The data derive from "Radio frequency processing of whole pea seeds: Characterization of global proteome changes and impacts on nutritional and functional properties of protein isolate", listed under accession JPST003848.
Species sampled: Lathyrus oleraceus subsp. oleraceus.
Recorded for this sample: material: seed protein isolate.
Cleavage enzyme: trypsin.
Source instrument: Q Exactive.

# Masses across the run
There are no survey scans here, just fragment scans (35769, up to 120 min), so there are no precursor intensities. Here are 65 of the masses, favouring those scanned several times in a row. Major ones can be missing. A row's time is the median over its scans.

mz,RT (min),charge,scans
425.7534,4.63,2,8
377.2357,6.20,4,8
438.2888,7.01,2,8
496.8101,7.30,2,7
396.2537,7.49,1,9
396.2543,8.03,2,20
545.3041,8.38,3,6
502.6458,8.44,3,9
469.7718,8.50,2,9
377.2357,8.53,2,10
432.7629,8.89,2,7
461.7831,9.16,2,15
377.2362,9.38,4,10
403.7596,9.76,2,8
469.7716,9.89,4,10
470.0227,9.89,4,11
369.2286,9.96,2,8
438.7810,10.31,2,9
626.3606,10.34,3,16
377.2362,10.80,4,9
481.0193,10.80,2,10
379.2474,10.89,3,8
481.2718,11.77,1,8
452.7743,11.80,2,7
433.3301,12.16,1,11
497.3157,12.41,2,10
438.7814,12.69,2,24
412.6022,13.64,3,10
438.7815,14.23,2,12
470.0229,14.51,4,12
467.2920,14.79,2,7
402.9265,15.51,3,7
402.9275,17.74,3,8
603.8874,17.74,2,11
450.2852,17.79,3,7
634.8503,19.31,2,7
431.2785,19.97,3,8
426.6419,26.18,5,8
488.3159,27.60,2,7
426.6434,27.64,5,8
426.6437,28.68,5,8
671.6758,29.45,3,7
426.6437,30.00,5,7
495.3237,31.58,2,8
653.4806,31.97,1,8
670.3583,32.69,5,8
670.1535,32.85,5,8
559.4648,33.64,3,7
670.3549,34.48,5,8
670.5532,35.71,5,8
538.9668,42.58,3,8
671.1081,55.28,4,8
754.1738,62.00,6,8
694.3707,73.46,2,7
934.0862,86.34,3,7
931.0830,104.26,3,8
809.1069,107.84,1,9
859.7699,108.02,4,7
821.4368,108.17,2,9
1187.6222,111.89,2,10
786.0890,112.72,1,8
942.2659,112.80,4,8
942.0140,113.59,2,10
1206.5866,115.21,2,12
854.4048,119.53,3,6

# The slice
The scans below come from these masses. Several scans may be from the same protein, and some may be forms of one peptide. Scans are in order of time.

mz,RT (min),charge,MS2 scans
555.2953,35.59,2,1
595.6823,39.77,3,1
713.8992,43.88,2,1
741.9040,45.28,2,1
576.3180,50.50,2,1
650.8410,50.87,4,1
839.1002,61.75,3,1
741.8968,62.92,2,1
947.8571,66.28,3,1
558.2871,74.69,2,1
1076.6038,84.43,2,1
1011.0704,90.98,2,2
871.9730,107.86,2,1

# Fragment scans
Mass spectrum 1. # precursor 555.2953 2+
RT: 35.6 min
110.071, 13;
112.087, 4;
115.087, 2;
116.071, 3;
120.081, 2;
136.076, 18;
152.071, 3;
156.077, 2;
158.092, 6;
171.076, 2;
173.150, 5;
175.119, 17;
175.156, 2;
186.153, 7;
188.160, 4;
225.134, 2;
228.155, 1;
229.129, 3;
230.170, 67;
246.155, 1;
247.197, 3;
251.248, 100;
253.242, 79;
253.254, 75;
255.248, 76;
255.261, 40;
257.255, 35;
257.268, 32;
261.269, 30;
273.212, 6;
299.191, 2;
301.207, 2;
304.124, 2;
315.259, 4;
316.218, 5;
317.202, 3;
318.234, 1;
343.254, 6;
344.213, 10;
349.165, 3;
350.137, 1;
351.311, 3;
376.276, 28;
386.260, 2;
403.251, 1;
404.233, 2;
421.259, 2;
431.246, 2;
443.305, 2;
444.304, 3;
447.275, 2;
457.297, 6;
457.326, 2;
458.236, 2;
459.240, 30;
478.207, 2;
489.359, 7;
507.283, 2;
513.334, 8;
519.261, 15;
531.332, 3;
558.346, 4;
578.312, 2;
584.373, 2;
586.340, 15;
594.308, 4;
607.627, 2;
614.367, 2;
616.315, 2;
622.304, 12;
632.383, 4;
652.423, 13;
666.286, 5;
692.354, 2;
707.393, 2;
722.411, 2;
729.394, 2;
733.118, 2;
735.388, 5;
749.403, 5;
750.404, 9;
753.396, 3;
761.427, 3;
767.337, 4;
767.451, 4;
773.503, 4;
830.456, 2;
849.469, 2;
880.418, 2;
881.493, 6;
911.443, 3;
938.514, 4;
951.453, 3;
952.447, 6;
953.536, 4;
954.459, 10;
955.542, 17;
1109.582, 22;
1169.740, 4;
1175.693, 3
Labelled peaks: 112.087: imm(R-NH3), 158.092: y1-NH3+, 175.119: y1+, 229.129: y2-NH3+, 230.170: cleaved tag, 246.155: y2+, 315.259: a1+, 343.254: b1+, 349.165: y3+, 444.304: b2+, 478.207: y4+, 531.332: b3+, 614.367: b4-H2O+, 632.383: b4+, 666.286: y6+, 761.427: b5+, 767.337: y7+, 1109.582: p+
Top hit: [+229.1629]-LTSTECAR
How sure: 85%
Not ruled out: something else 15%
Source protein: dihydropyrimidinase (KIW84_020585, A0A9D4Y6S0)

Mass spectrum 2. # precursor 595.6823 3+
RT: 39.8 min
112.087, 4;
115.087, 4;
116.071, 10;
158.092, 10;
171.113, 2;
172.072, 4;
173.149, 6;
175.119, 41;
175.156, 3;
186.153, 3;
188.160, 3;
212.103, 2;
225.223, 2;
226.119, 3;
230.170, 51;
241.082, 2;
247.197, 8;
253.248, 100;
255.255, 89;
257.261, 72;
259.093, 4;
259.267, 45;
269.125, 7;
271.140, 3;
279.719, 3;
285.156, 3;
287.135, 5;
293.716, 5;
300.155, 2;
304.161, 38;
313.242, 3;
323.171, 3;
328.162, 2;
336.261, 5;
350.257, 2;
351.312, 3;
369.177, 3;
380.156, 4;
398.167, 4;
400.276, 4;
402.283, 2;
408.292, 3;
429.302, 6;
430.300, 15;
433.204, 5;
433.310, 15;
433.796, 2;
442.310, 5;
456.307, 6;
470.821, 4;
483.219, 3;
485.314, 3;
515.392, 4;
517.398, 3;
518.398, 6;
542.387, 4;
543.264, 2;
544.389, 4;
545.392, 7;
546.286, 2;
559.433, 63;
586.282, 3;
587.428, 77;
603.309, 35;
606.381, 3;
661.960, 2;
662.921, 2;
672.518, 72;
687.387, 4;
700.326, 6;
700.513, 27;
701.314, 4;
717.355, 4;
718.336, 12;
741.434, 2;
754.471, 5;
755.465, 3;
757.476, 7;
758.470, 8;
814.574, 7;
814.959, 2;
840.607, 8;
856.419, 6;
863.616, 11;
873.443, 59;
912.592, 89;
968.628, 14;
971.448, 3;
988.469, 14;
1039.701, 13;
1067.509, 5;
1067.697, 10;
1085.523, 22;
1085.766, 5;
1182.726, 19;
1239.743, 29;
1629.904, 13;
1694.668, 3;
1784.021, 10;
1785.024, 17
Labelled peaks: 112.087: imm(R-NH3), 158.092: y1-NH3+, 175.119: y1+, 230.170: cleaved tag, 269.125: internal PNG, 271.140: internal NGV, 287.135: y2-NH3+, 300.155: internal GIE, 304.161: y2+, 433.204: y3+, 456.307: b4++, 483.219: internal PNGVN(deam), 543.264: y10++, 546.286: y4+, 559.433: a1+, 586.282: y5-NH3+, 587.428: b1+, 603.309: y5+, 672.518: a2+, 700.326: y6-H2O+, 700.513: b2+, 701.314: y6-NH3+, 718.336: y6+, 741.434: b10++, 856.419: y8-H2O+, 968.628: b5+, 971.448: y9-NH3+, 988.469: y9+, 1039.701: a6+, 1067.509: y10-H2O+, 1067.697: b6+, 1085.523: y10+, 1182.726: b7+, 1239.743: b8+, 1785.024: p+
Top hit: (tmt)-K(tmt)IPNGVN(deam)GIEER
How sure: 75%
Not ruled out: (tmt)-K(tmt)IPN(deam)GVNGIEER 20%
Source protein: dihydropyrimidinase (KIW84_020585, A0A9D4Y6S0)

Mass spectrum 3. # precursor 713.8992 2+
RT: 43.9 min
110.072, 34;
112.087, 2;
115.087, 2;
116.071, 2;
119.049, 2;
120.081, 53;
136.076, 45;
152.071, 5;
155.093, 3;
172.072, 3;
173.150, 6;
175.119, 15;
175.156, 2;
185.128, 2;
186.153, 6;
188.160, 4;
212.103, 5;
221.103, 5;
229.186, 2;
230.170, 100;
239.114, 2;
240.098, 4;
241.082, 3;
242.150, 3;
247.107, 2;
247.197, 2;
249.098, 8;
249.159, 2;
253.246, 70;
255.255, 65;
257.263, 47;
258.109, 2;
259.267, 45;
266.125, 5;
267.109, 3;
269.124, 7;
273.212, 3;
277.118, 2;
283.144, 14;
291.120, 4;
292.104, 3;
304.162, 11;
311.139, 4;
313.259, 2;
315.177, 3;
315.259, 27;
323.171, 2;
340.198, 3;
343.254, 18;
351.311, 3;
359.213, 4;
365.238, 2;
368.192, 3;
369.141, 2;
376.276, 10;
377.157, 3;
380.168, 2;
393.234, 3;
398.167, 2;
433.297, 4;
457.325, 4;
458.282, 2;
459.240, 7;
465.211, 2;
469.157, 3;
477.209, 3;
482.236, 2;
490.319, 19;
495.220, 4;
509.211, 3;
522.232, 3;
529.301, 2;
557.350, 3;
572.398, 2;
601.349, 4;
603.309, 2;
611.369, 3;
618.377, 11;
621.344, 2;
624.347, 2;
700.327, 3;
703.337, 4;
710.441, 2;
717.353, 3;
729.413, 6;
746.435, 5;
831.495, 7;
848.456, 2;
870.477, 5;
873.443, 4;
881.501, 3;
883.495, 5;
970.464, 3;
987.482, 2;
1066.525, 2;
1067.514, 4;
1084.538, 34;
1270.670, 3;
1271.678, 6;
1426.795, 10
Labelled peaks: 112.087: imm(R-NH3), 175.119: y1+, 230.170: cleaved tag, 304.162: y2+, 315.259: a1+, 343.254: b1+, 603.309: y5+, 611.369: b4+, 700.327: y6-NH3+, 710.441: b5+, 717.353: y6+, 873.443: y8+, 881.501: b7+, 970.464: y9-NH3+, 987.482: y9+, 1066.525: y10-H2O+, 1067.514: y10-NH3+, 1084.538: y10+
Top hit: (tmt)-IPNGVNGIEER
How sure: 99%
Not ruled out: none found
Source protein: dihydropyrimidinase (KIW84_020585, A0A9D4Y6S0)

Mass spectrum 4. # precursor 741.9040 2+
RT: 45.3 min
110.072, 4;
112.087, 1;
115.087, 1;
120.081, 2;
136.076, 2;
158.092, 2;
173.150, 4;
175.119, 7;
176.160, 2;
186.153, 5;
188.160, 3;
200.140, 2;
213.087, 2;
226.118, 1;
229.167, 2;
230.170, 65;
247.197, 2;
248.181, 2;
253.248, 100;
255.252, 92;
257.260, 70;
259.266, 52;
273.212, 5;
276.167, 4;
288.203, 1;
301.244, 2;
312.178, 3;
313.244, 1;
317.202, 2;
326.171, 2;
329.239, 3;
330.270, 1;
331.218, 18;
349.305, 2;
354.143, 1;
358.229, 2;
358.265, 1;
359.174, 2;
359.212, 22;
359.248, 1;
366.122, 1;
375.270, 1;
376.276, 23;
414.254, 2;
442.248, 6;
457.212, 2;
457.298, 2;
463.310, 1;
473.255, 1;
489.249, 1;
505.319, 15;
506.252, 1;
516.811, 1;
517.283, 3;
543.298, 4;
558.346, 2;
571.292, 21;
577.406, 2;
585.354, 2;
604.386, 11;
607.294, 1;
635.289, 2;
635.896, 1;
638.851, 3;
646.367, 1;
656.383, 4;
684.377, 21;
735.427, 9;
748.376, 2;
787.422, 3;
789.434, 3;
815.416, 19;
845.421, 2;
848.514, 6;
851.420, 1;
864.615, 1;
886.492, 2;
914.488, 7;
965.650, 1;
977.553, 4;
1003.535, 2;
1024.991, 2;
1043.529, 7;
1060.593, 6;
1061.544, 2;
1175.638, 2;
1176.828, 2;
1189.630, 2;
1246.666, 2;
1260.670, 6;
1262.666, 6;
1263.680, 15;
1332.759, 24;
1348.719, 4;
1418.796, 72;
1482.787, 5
Labelled peaks: 230.170: cleaved tag, 331.218: a1+, 358.265: y1-H2O+, 359.212: b1+, 359.248: y1-NH3+, 376.276: y1+, 442.248: b2-CH4SO+, 505.319: y2+, 506.252: b2+, 571.292: b3-CH4SO+, 604.386: y3+, 607.294: a3+, 635.289: b3+, 684.377: b4-CH4SO+, 735.427: y4+, 748.376: b4+, 815.416: b5-CH4SO+, 848.514: y5+, 914.488: b6-CH4SO+, 977.553: y6+, 1043.529: b7-CH4SO+, 1060.593: y7-CH4SO+, 1482.787: p+
Top hit: (tmt)-EM(ox)ELMVEK(tmt)
How sure: 90%
Not ruled out: none found
Source protein: dihydropyrimidinase (KIW84_020585, A0A9D4Y6S0)

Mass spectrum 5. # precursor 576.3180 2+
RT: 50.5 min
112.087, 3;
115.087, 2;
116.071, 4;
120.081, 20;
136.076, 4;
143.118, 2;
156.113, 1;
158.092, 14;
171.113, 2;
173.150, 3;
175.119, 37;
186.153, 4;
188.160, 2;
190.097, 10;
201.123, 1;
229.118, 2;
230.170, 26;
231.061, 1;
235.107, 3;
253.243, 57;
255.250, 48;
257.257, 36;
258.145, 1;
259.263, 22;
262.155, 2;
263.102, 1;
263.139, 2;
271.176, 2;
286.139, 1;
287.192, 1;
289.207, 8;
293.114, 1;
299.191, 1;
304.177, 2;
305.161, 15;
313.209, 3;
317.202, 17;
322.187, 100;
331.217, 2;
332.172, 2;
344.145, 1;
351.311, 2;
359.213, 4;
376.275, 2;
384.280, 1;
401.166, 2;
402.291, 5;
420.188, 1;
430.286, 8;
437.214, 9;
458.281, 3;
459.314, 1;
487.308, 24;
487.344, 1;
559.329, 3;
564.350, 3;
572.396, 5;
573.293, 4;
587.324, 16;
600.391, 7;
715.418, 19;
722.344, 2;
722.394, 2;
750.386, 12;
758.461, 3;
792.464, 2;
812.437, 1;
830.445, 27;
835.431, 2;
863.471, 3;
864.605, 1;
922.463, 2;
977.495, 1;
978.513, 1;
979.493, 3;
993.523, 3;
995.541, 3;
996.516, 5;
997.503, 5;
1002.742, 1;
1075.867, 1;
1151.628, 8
Labelled peaks: 112.087: imm(R-NH3), 120.081: imm(F), 143.118: internal LG-CO, 158.092: y1-NH3+, 171.113: internal LG, 175.119: y1+, 201.123: internal ID-CO, 229.118: internal ID, 230.170: cleaved tag, 231.061: internal DD, 235.107: internal DF-CO, 263.102: internal DF, 286.139: internal GID, 289.207: a1+, 304.177: y2-H2O+, 305.161: y2-NH3+, 317.202: b1+, 322.187: y2+, 344.145: internal IDD, 401.166: internal GIDD, 402.291: a2+, 420.188: y3-NH3+, 430.286: b2+, 437.214: y3+, 459.314: a3+, 487.308: b3+, 572.396: a4+, 600.391: b4+, 715.418: b5+, 722.344: y6+, 812.437: b6-H2O+, 830.445: b6+, 835.431: y7+, 1151.628: p+
Top hit: (tmt)-SLGIDDFR
How sure: 99%
Not ruled out: none found
Source protein: dihydropyrimidinase (KIW84_020585, A0A9D4Y6S0)

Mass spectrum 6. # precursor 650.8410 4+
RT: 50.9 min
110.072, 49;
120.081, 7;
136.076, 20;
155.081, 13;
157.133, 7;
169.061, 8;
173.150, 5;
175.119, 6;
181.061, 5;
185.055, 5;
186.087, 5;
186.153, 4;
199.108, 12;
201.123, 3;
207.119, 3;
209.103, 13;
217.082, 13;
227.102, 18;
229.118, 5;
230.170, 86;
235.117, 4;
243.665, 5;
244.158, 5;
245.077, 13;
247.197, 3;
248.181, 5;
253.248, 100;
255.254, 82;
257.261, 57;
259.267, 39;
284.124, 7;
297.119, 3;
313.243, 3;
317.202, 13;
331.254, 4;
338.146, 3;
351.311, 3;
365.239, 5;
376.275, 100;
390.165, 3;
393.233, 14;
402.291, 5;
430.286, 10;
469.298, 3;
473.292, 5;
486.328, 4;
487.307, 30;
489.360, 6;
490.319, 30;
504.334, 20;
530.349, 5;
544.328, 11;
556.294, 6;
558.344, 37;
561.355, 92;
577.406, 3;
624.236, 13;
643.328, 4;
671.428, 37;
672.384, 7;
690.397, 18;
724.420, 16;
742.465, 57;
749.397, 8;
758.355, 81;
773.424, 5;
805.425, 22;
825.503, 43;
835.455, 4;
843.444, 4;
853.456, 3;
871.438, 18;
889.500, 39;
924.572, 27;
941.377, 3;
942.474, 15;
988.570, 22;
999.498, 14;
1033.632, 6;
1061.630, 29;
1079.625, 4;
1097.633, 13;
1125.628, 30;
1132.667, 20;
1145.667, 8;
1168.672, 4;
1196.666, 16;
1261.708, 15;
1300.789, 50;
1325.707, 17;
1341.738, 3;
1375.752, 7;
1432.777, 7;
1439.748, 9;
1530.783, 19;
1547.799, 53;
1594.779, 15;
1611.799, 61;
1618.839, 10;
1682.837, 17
Labelled peaks: 110.072: imm(H), 230.170: cleaved tag, 244.158: y2-NH3++, 317.202: b1+, 338.146: internal HAE, 376.275: y1+, 402.291: a2+, 430.286: b2+, 469.298: b3-H2O+, 487.307: b3+, 504.334: y2+, 530.349: a4+, 544.328: y3-NH3+, 558.344: b4+, 561.355: y3+, 671.428: b5+, 672.384: y4-H2O+, 690.397: y4+, 742.465: b6+, 805.425: y5+, 825.503: b7-CH4SO+, 889.500: b7+, 924.572: b8-CH4SO+, 988.570: b8+, 1061.630: b9-CH4SO+, 1097.633: a9+, 1125.628: b9+, 1132.667: b10-CH4SO+, 1168.672: a10+, 1196.666: b10+, 1261.708: b11-CH4SO+, 1325.707: b11+, 1375.752: b12-CH4SO+, 1432.777: b13-CH4SO+, 1439.748: b12+, 1547.799: b14-CH4SO+, 1594.779: b14-NH3+, 1611.799: b14+, 1618.839: b15-CH4SO+, 1682.837: b15+
Top hit: (tmt)-SLGALAM(ox)VHAENGDAIDEGQK(tmt)
How sure: 99%
Not ruled out: none found
Source protein: dihydropyrimidinase (KIW84_020585, A0A9D4Y6S0)
Likely interfering peptide: (tmt)-YYSDIAGPEYANK(tmt)/3 at m/z 650.34, with 490.319: y2+, 556.294: b2+, 643.328: b3+, 724.420: y4+, 758.355: b4+, 853.456: y5+, 871.438: b5+, 942.474: b6+, 999.498: b7+

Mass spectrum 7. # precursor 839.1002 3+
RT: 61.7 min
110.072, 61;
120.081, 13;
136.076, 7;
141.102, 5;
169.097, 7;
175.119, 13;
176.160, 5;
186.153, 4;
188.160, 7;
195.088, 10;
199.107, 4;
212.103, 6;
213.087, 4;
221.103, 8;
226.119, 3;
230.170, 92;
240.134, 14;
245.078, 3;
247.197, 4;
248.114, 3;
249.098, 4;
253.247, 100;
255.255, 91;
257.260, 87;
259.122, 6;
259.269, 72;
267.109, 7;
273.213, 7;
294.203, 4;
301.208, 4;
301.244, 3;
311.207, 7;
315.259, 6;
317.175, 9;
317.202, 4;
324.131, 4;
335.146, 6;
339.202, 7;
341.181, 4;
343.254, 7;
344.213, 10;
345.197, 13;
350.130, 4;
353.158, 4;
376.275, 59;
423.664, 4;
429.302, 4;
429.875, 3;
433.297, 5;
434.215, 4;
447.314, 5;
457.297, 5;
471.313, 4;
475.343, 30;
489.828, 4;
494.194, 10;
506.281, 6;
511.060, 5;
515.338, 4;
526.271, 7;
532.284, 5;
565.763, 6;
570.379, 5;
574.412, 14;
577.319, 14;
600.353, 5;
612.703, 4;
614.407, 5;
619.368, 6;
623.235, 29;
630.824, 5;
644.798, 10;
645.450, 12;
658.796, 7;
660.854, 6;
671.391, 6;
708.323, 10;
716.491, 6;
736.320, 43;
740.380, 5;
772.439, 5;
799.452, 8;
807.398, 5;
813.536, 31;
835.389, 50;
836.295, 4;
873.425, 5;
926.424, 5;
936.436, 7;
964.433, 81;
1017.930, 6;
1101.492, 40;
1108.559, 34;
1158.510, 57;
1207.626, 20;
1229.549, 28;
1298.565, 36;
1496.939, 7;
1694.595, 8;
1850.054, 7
Labelled peaks: 110.072: imm(H), 230.170: cleaved tag, 240.134: internal PAA, 324.131: internal EHG, 339.202: internal PAAV, 341.181: internal TPAA, 353.158: internal HGAS, 376.275: y1+, 475.343: y2+, 494.194: b2+, 574.412: y3+, 623.235: b3+, 645.450: y4+, 658.796: b10++, 708.323: b11++, 716.491: y5+, 736.320: b4+, 807.398: a5+, 813.536: y6+, 835.389: b5+, 936.436: a6+, 964.433: b6+, 1101.492: b7+, 1158.510: b8+, 1229.549: b9+, 1298.565: b10-H2O+
Top hit: [+229.1629]-C[+45.9877]DELVEHGASVGETPAAVVK[+229.1629]
How sure: 85%
Not ruled out: something else 15%
Source protein: Oxidoreductase glyr1 (KIW84_045388, A0A9D5AX55)

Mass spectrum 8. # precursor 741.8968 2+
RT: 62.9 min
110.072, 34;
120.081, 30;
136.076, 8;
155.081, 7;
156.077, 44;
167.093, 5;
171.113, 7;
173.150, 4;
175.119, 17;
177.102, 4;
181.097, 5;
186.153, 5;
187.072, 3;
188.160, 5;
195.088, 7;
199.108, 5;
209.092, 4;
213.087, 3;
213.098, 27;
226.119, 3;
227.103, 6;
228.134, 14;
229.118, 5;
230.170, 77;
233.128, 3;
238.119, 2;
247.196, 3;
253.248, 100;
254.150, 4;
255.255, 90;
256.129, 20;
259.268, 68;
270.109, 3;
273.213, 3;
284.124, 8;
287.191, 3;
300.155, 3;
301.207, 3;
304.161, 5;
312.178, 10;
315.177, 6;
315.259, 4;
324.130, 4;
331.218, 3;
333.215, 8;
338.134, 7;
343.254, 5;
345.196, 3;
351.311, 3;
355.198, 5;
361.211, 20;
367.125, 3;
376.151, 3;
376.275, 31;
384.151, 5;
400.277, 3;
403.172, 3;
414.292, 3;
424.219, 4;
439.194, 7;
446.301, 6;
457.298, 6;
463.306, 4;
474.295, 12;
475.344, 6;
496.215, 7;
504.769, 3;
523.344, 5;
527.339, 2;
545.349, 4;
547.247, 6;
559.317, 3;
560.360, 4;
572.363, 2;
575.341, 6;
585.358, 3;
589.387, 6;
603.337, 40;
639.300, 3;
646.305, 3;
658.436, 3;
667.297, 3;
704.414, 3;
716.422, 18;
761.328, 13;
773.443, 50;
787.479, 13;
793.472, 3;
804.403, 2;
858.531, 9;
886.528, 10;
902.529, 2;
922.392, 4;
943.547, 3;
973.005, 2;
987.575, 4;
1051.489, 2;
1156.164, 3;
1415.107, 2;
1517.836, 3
Labelled peaks: 110.072: imm(H), 156.077: y1+, 195.088: y2-H2O+, 213.098: y2+, 230.170: cleaved tag, 238.119: internal TGP-H2O, 256.129: internal TGP, 284.124: internal GPE, 300.155: internal ELG, 324.130: y3-H2O+, 333.215: a1+, 361.211: b1+, 439.194: y4+, 446.301: a2+, 474.295: b2+, 496.215: y5+, 575.341: a3+, 603.337: b3+, 716.422: b4+, 773.443: b5+, 858.531: a6+, 886.528: b6+, 987.575: b7+
Top hit: (tmt)-MIELGITGPEGH
How sure: 99%
Not ruled out: none found
Source protein: dihydropyrimidinase (KIW84_020585, A0A9D4Y6S0)

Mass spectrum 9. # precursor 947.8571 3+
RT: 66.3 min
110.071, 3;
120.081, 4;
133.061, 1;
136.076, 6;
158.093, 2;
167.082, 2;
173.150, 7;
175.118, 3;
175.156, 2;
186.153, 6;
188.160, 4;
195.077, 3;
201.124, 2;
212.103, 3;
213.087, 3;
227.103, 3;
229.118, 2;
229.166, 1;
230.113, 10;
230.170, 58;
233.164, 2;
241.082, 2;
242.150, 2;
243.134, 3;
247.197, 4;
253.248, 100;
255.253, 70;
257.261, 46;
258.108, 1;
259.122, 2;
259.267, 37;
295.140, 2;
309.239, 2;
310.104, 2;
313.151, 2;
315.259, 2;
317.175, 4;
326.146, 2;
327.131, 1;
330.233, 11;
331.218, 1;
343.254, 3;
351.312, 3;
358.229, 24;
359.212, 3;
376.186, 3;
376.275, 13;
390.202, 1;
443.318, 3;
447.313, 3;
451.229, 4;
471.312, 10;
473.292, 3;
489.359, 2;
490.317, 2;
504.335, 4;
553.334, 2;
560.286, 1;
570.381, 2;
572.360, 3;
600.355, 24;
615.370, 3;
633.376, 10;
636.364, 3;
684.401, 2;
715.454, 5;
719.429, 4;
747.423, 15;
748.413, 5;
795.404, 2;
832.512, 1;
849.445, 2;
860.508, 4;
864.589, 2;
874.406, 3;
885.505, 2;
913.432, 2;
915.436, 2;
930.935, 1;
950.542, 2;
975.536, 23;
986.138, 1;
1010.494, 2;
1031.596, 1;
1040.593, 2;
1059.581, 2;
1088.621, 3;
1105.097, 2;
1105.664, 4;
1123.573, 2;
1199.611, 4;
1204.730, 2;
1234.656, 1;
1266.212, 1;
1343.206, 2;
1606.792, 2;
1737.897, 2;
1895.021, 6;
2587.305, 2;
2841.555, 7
Labelled peaks: 120.081: imm(F), 136.076: imm(Y), 230.170: cleaved tag, 330.233: a1+, 358.229: b1+, 376.186: internal FID, 376.275: y1+, 390.202: internal LEF, 443.318: a2+, 471.312: b2+, 504.335: y2+, 553.334: y5++, 572.360: a3+, 600.355: b3+, 615.370: y3-H2O+, 633.376: y3+, 684.401: y7++, 719.429: a4+, 747.423: b4+, 832.512: a5+, 860.508: b5+, 975.536: b6+, 1088.621: b7+, 1105.097: b14++, 1105.664: y5+, 1204.730: y6+, 2841.555: p+
Top hit: (tmt)-QLEFIDIQEEYVK(tmt)DEQK(tmt)
How sure: 99%
Not ruled out: none found
Source protein: 26S proteasome regulatory subunit 6B homolog (KIW84_054213, A0A9D4WV34)

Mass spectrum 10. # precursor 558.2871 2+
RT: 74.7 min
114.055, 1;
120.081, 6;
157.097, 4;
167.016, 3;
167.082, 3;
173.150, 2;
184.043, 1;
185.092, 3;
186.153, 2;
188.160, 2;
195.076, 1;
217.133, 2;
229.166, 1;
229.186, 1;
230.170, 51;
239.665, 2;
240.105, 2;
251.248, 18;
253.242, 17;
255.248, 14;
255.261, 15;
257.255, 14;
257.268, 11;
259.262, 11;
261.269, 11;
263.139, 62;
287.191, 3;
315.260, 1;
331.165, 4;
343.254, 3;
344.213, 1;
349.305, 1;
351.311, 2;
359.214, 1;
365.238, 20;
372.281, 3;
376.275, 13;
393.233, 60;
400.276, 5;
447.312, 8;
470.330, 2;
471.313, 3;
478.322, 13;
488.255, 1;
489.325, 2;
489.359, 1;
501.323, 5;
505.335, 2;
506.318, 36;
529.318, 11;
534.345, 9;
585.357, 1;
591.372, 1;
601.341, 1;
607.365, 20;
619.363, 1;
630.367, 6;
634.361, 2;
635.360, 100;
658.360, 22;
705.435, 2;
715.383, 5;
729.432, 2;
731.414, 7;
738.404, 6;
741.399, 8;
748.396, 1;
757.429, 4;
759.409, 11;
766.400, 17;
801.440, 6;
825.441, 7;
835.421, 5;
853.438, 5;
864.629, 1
Labelled peaks: 120.081: imm(F), 157.097: internal SP-CO, 167.082: internal SP-H2O, 185.092: internal SP, 230.170: cleaved tag, 263.139: y2+, 365.238: a1+, 393.233: b1+, 478.322: a2+, 506.318: b2+, 607.365: a3+, 635.360: b3+, 738.404: a4+, 748.396: b4-H2O+, 766.400: b4+, 825.441: a5+, 835.421: b5-H2O+, 853.438: b5+
Top hit: (tmt)-YIEMSPF
How sure: 85%
Not ruled out: something else 15%
Source protein: dihydropyrimidinase (KIW84_020585, A0A9D4Y6S0)

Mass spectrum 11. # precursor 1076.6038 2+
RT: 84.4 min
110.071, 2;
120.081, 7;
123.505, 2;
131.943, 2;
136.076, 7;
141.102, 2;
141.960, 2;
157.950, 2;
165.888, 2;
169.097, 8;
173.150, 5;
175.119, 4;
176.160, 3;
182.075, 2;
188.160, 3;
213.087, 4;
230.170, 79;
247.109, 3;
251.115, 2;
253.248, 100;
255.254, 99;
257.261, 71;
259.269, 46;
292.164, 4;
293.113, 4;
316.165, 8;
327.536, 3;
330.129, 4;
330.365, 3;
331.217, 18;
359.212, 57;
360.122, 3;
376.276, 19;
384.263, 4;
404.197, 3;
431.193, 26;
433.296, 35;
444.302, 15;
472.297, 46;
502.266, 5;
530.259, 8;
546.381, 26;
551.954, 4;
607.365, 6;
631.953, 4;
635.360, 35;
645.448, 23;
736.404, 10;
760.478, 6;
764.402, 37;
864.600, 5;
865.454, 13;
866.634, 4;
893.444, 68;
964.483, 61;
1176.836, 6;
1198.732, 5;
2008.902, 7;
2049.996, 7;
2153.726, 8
Labelled peaks: 120.081: imm(F), 136.076: imm(Y), 141.102: internal PA-CO, 169.097: internal PA, 230.170: cleaved tag, 293.113: internal YE, 316.165: internal PAF, 330.129: internal EEA, 331.217: a1+, 359.212: b1+, 376.276: y1+, 431.193: internal PAFD, 433.296: y2+, 444.302: a2+, 472.297: b2+, 530.259: internal PAFDV, 546.381: y3+, 607.365: a3+, 635.360: b3+, 645.448: y4+, 736.404: a4+, 760.478: y5+, 764.402: b4+, 865.454: a5+, 893.444: b5+, 964.483: b6+
Top hit: (tmt)-ELYEEALPAFDVLGK(tmt)
How sure: 99%
Not ruled out: none found
Source protein: Oxidoreductase glyr1 (KIW84_045388, A0A9D5AX55)

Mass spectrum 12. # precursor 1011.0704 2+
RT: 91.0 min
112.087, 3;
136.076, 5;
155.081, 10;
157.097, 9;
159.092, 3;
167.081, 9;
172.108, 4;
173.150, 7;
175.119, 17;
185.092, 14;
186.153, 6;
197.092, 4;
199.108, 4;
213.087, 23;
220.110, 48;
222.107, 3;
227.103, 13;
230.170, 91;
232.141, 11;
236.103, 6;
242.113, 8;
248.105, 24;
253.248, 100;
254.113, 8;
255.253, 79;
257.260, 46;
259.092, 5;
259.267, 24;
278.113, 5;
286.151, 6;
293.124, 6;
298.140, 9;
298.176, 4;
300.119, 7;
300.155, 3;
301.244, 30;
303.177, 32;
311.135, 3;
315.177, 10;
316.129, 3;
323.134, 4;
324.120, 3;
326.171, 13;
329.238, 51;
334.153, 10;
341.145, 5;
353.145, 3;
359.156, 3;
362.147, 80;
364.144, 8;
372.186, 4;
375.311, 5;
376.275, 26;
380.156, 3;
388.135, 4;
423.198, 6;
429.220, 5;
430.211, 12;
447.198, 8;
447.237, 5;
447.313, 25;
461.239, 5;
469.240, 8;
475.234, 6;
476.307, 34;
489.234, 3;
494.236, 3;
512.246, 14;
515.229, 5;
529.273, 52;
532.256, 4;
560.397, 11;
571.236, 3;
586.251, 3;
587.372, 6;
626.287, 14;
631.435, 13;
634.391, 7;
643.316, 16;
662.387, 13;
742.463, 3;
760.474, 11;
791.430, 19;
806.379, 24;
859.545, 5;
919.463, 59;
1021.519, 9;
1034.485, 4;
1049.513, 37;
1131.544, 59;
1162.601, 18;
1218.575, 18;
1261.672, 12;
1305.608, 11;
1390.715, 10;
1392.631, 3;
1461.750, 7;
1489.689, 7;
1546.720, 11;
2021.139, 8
Labelled peaks: 159.092: imm(W), 230.170: cleaved tag, 300.155: internal VEA, 301.244: a1+, 329.238: b1+, 376.275: y1+, 388.135: internal EEE, 447.313: y2+, 476.307: b2+, 560.397: y3+, 631.435: y4+, 634.391: a3+, 662.387: b3+, 742.463: y5-H2O+, 760.474: y5+, 791.430: b4+, 859.545: y6+, 1021.519: a6+, 1049.513: b6+, 1162.601: b7+, 1261.672: b8+, 1390.715: b9+, 1461.750: b10+, 2021.139: p+
Top hit: (tmt)-VFWEEELVEAIAK(tmt)
How sure: 99%
Not ruled out: none found
Source protein: pyruvate decarboxylase (KIW84_034119, A0A9D4XXQ2)

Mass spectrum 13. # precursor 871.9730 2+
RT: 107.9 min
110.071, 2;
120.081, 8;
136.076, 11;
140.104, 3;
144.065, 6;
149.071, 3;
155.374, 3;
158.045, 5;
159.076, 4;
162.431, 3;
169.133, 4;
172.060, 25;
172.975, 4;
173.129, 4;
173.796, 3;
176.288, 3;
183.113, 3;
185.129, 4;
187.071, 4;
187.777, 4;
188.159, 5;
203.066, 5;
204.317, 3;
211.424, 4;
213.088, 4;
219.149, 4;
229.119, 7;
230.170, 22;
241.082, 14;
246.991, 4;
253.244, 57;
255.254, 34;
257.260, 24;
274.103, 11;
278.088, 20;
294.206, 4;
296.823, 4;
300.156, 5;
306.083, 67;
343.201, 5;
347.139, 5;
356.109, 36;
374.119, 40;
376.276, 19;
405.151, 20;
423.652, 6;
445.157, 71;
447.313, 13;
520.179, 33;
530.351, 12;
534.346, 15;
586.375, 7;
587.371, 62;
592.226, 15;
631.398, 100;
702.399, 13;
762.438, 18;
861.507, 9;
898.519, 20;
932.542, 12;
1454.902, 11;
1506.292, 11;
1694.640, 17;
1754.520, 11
Labelled peaks: 136.076: imm(Y), 230.170: cleaved tag, 376.276: y1+, 447.313: y2+, 534.346: y3+, 631.398: y4+, 762.438: y5+, 861.507: y6+, 932.542: y7+
Top hit: (tmt)-SAYPYAVMPSAK(tmt)
How sure: 90%
Not ruled out: none found
Source protein: a variant or close relative of pyruvate decarboxylase (KIW84_034119, A0A9D4XXQ2)

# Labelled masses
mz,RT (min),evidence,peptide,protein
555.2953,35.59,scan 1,[+229.1629]-LTSTECAR,dihydropyrimidinase (A0A9D4Y6S0)
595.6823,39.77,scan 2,(tmt)-K(tmt)IPNGVN(deam)GIEER (site uncertain),dihydropyrimidinase (A0A9D4Y6S0)
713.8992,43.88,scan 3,(tmt)-IPNGVNGIEER,dihydropyrimidinase (A0A9D4Y6S0)
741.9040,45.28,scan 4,(tmt)-EM(ox)ELMVEK(tmt),dihydropyrimidinase (A0A9D4Y6S0)
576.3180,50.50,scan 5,(tmt)-SLGIDDFR,dihydropyrimidinase (A0A9D4Y6S0)
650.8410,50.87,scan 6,(tmt)-SLGALAM(ox)VHAENGDAIDEGQK(tmt),dihydropyrimidinase (A0A9D4Y6S0)
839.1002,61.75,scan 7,[+229.1629]-C[+45.9877]DELVEHGASVGETPAAVVK[+229.1629],Oxidoreductase glyr1 (A0A9D5AX55)
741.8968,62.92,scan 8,(tmt)-MIELGITGPEGH,dihydropyrimidinase (A0A9D4Y6S0)
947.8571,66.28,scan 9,(tmt)-QLEFIDIQEEYVK(tmt)DEQK(tmt),26S proteasome regulatory subunit 6B homolog (A0A9D4WV34)
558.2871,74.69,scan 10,(tmt)-YIEMSPF,dihydropyrimidinase (A0A9D4Y6S0)
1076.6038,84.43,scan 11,(tmt)-ELYEEALPAFDVLGK(tmt),Oxidoreductase glyr1 (A0A9D5AX55)
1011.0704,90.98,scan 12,(tmt)-VFWEEELVEAIAK(tmt),pyruvate decarboxylase (A0A9D4XXQ2)
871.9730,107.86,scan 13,(tmt)-SAYPYAVMPSAK(tmt),a variant or close relative of pyruvate decarboxylase (A0A9D4XXQ2)

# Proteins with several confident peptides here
- Scans 1, 2, 3, 4, 5, 6, 8 and 10: 8 peptides of dihydropyrimidinase (KIW84_020585, A0A9D4Y6S0). These scans cover residues 192-199, 230-250, 252-263, 381-400, 422-429 and 507-513 of its 542 residues.
- Scans 7 and 11: 2 peptides of Oxidoreductase glyr1 (KIW84_045388, A0A9D5AX55). These scans cover residues 36-55 and 140-154 of its 284 residues.
- Scans 12 and 13: 2 peptides of pyruvate decarboxylase (KIW84_034119, A0A9D4XXQ2) or of its close relatives.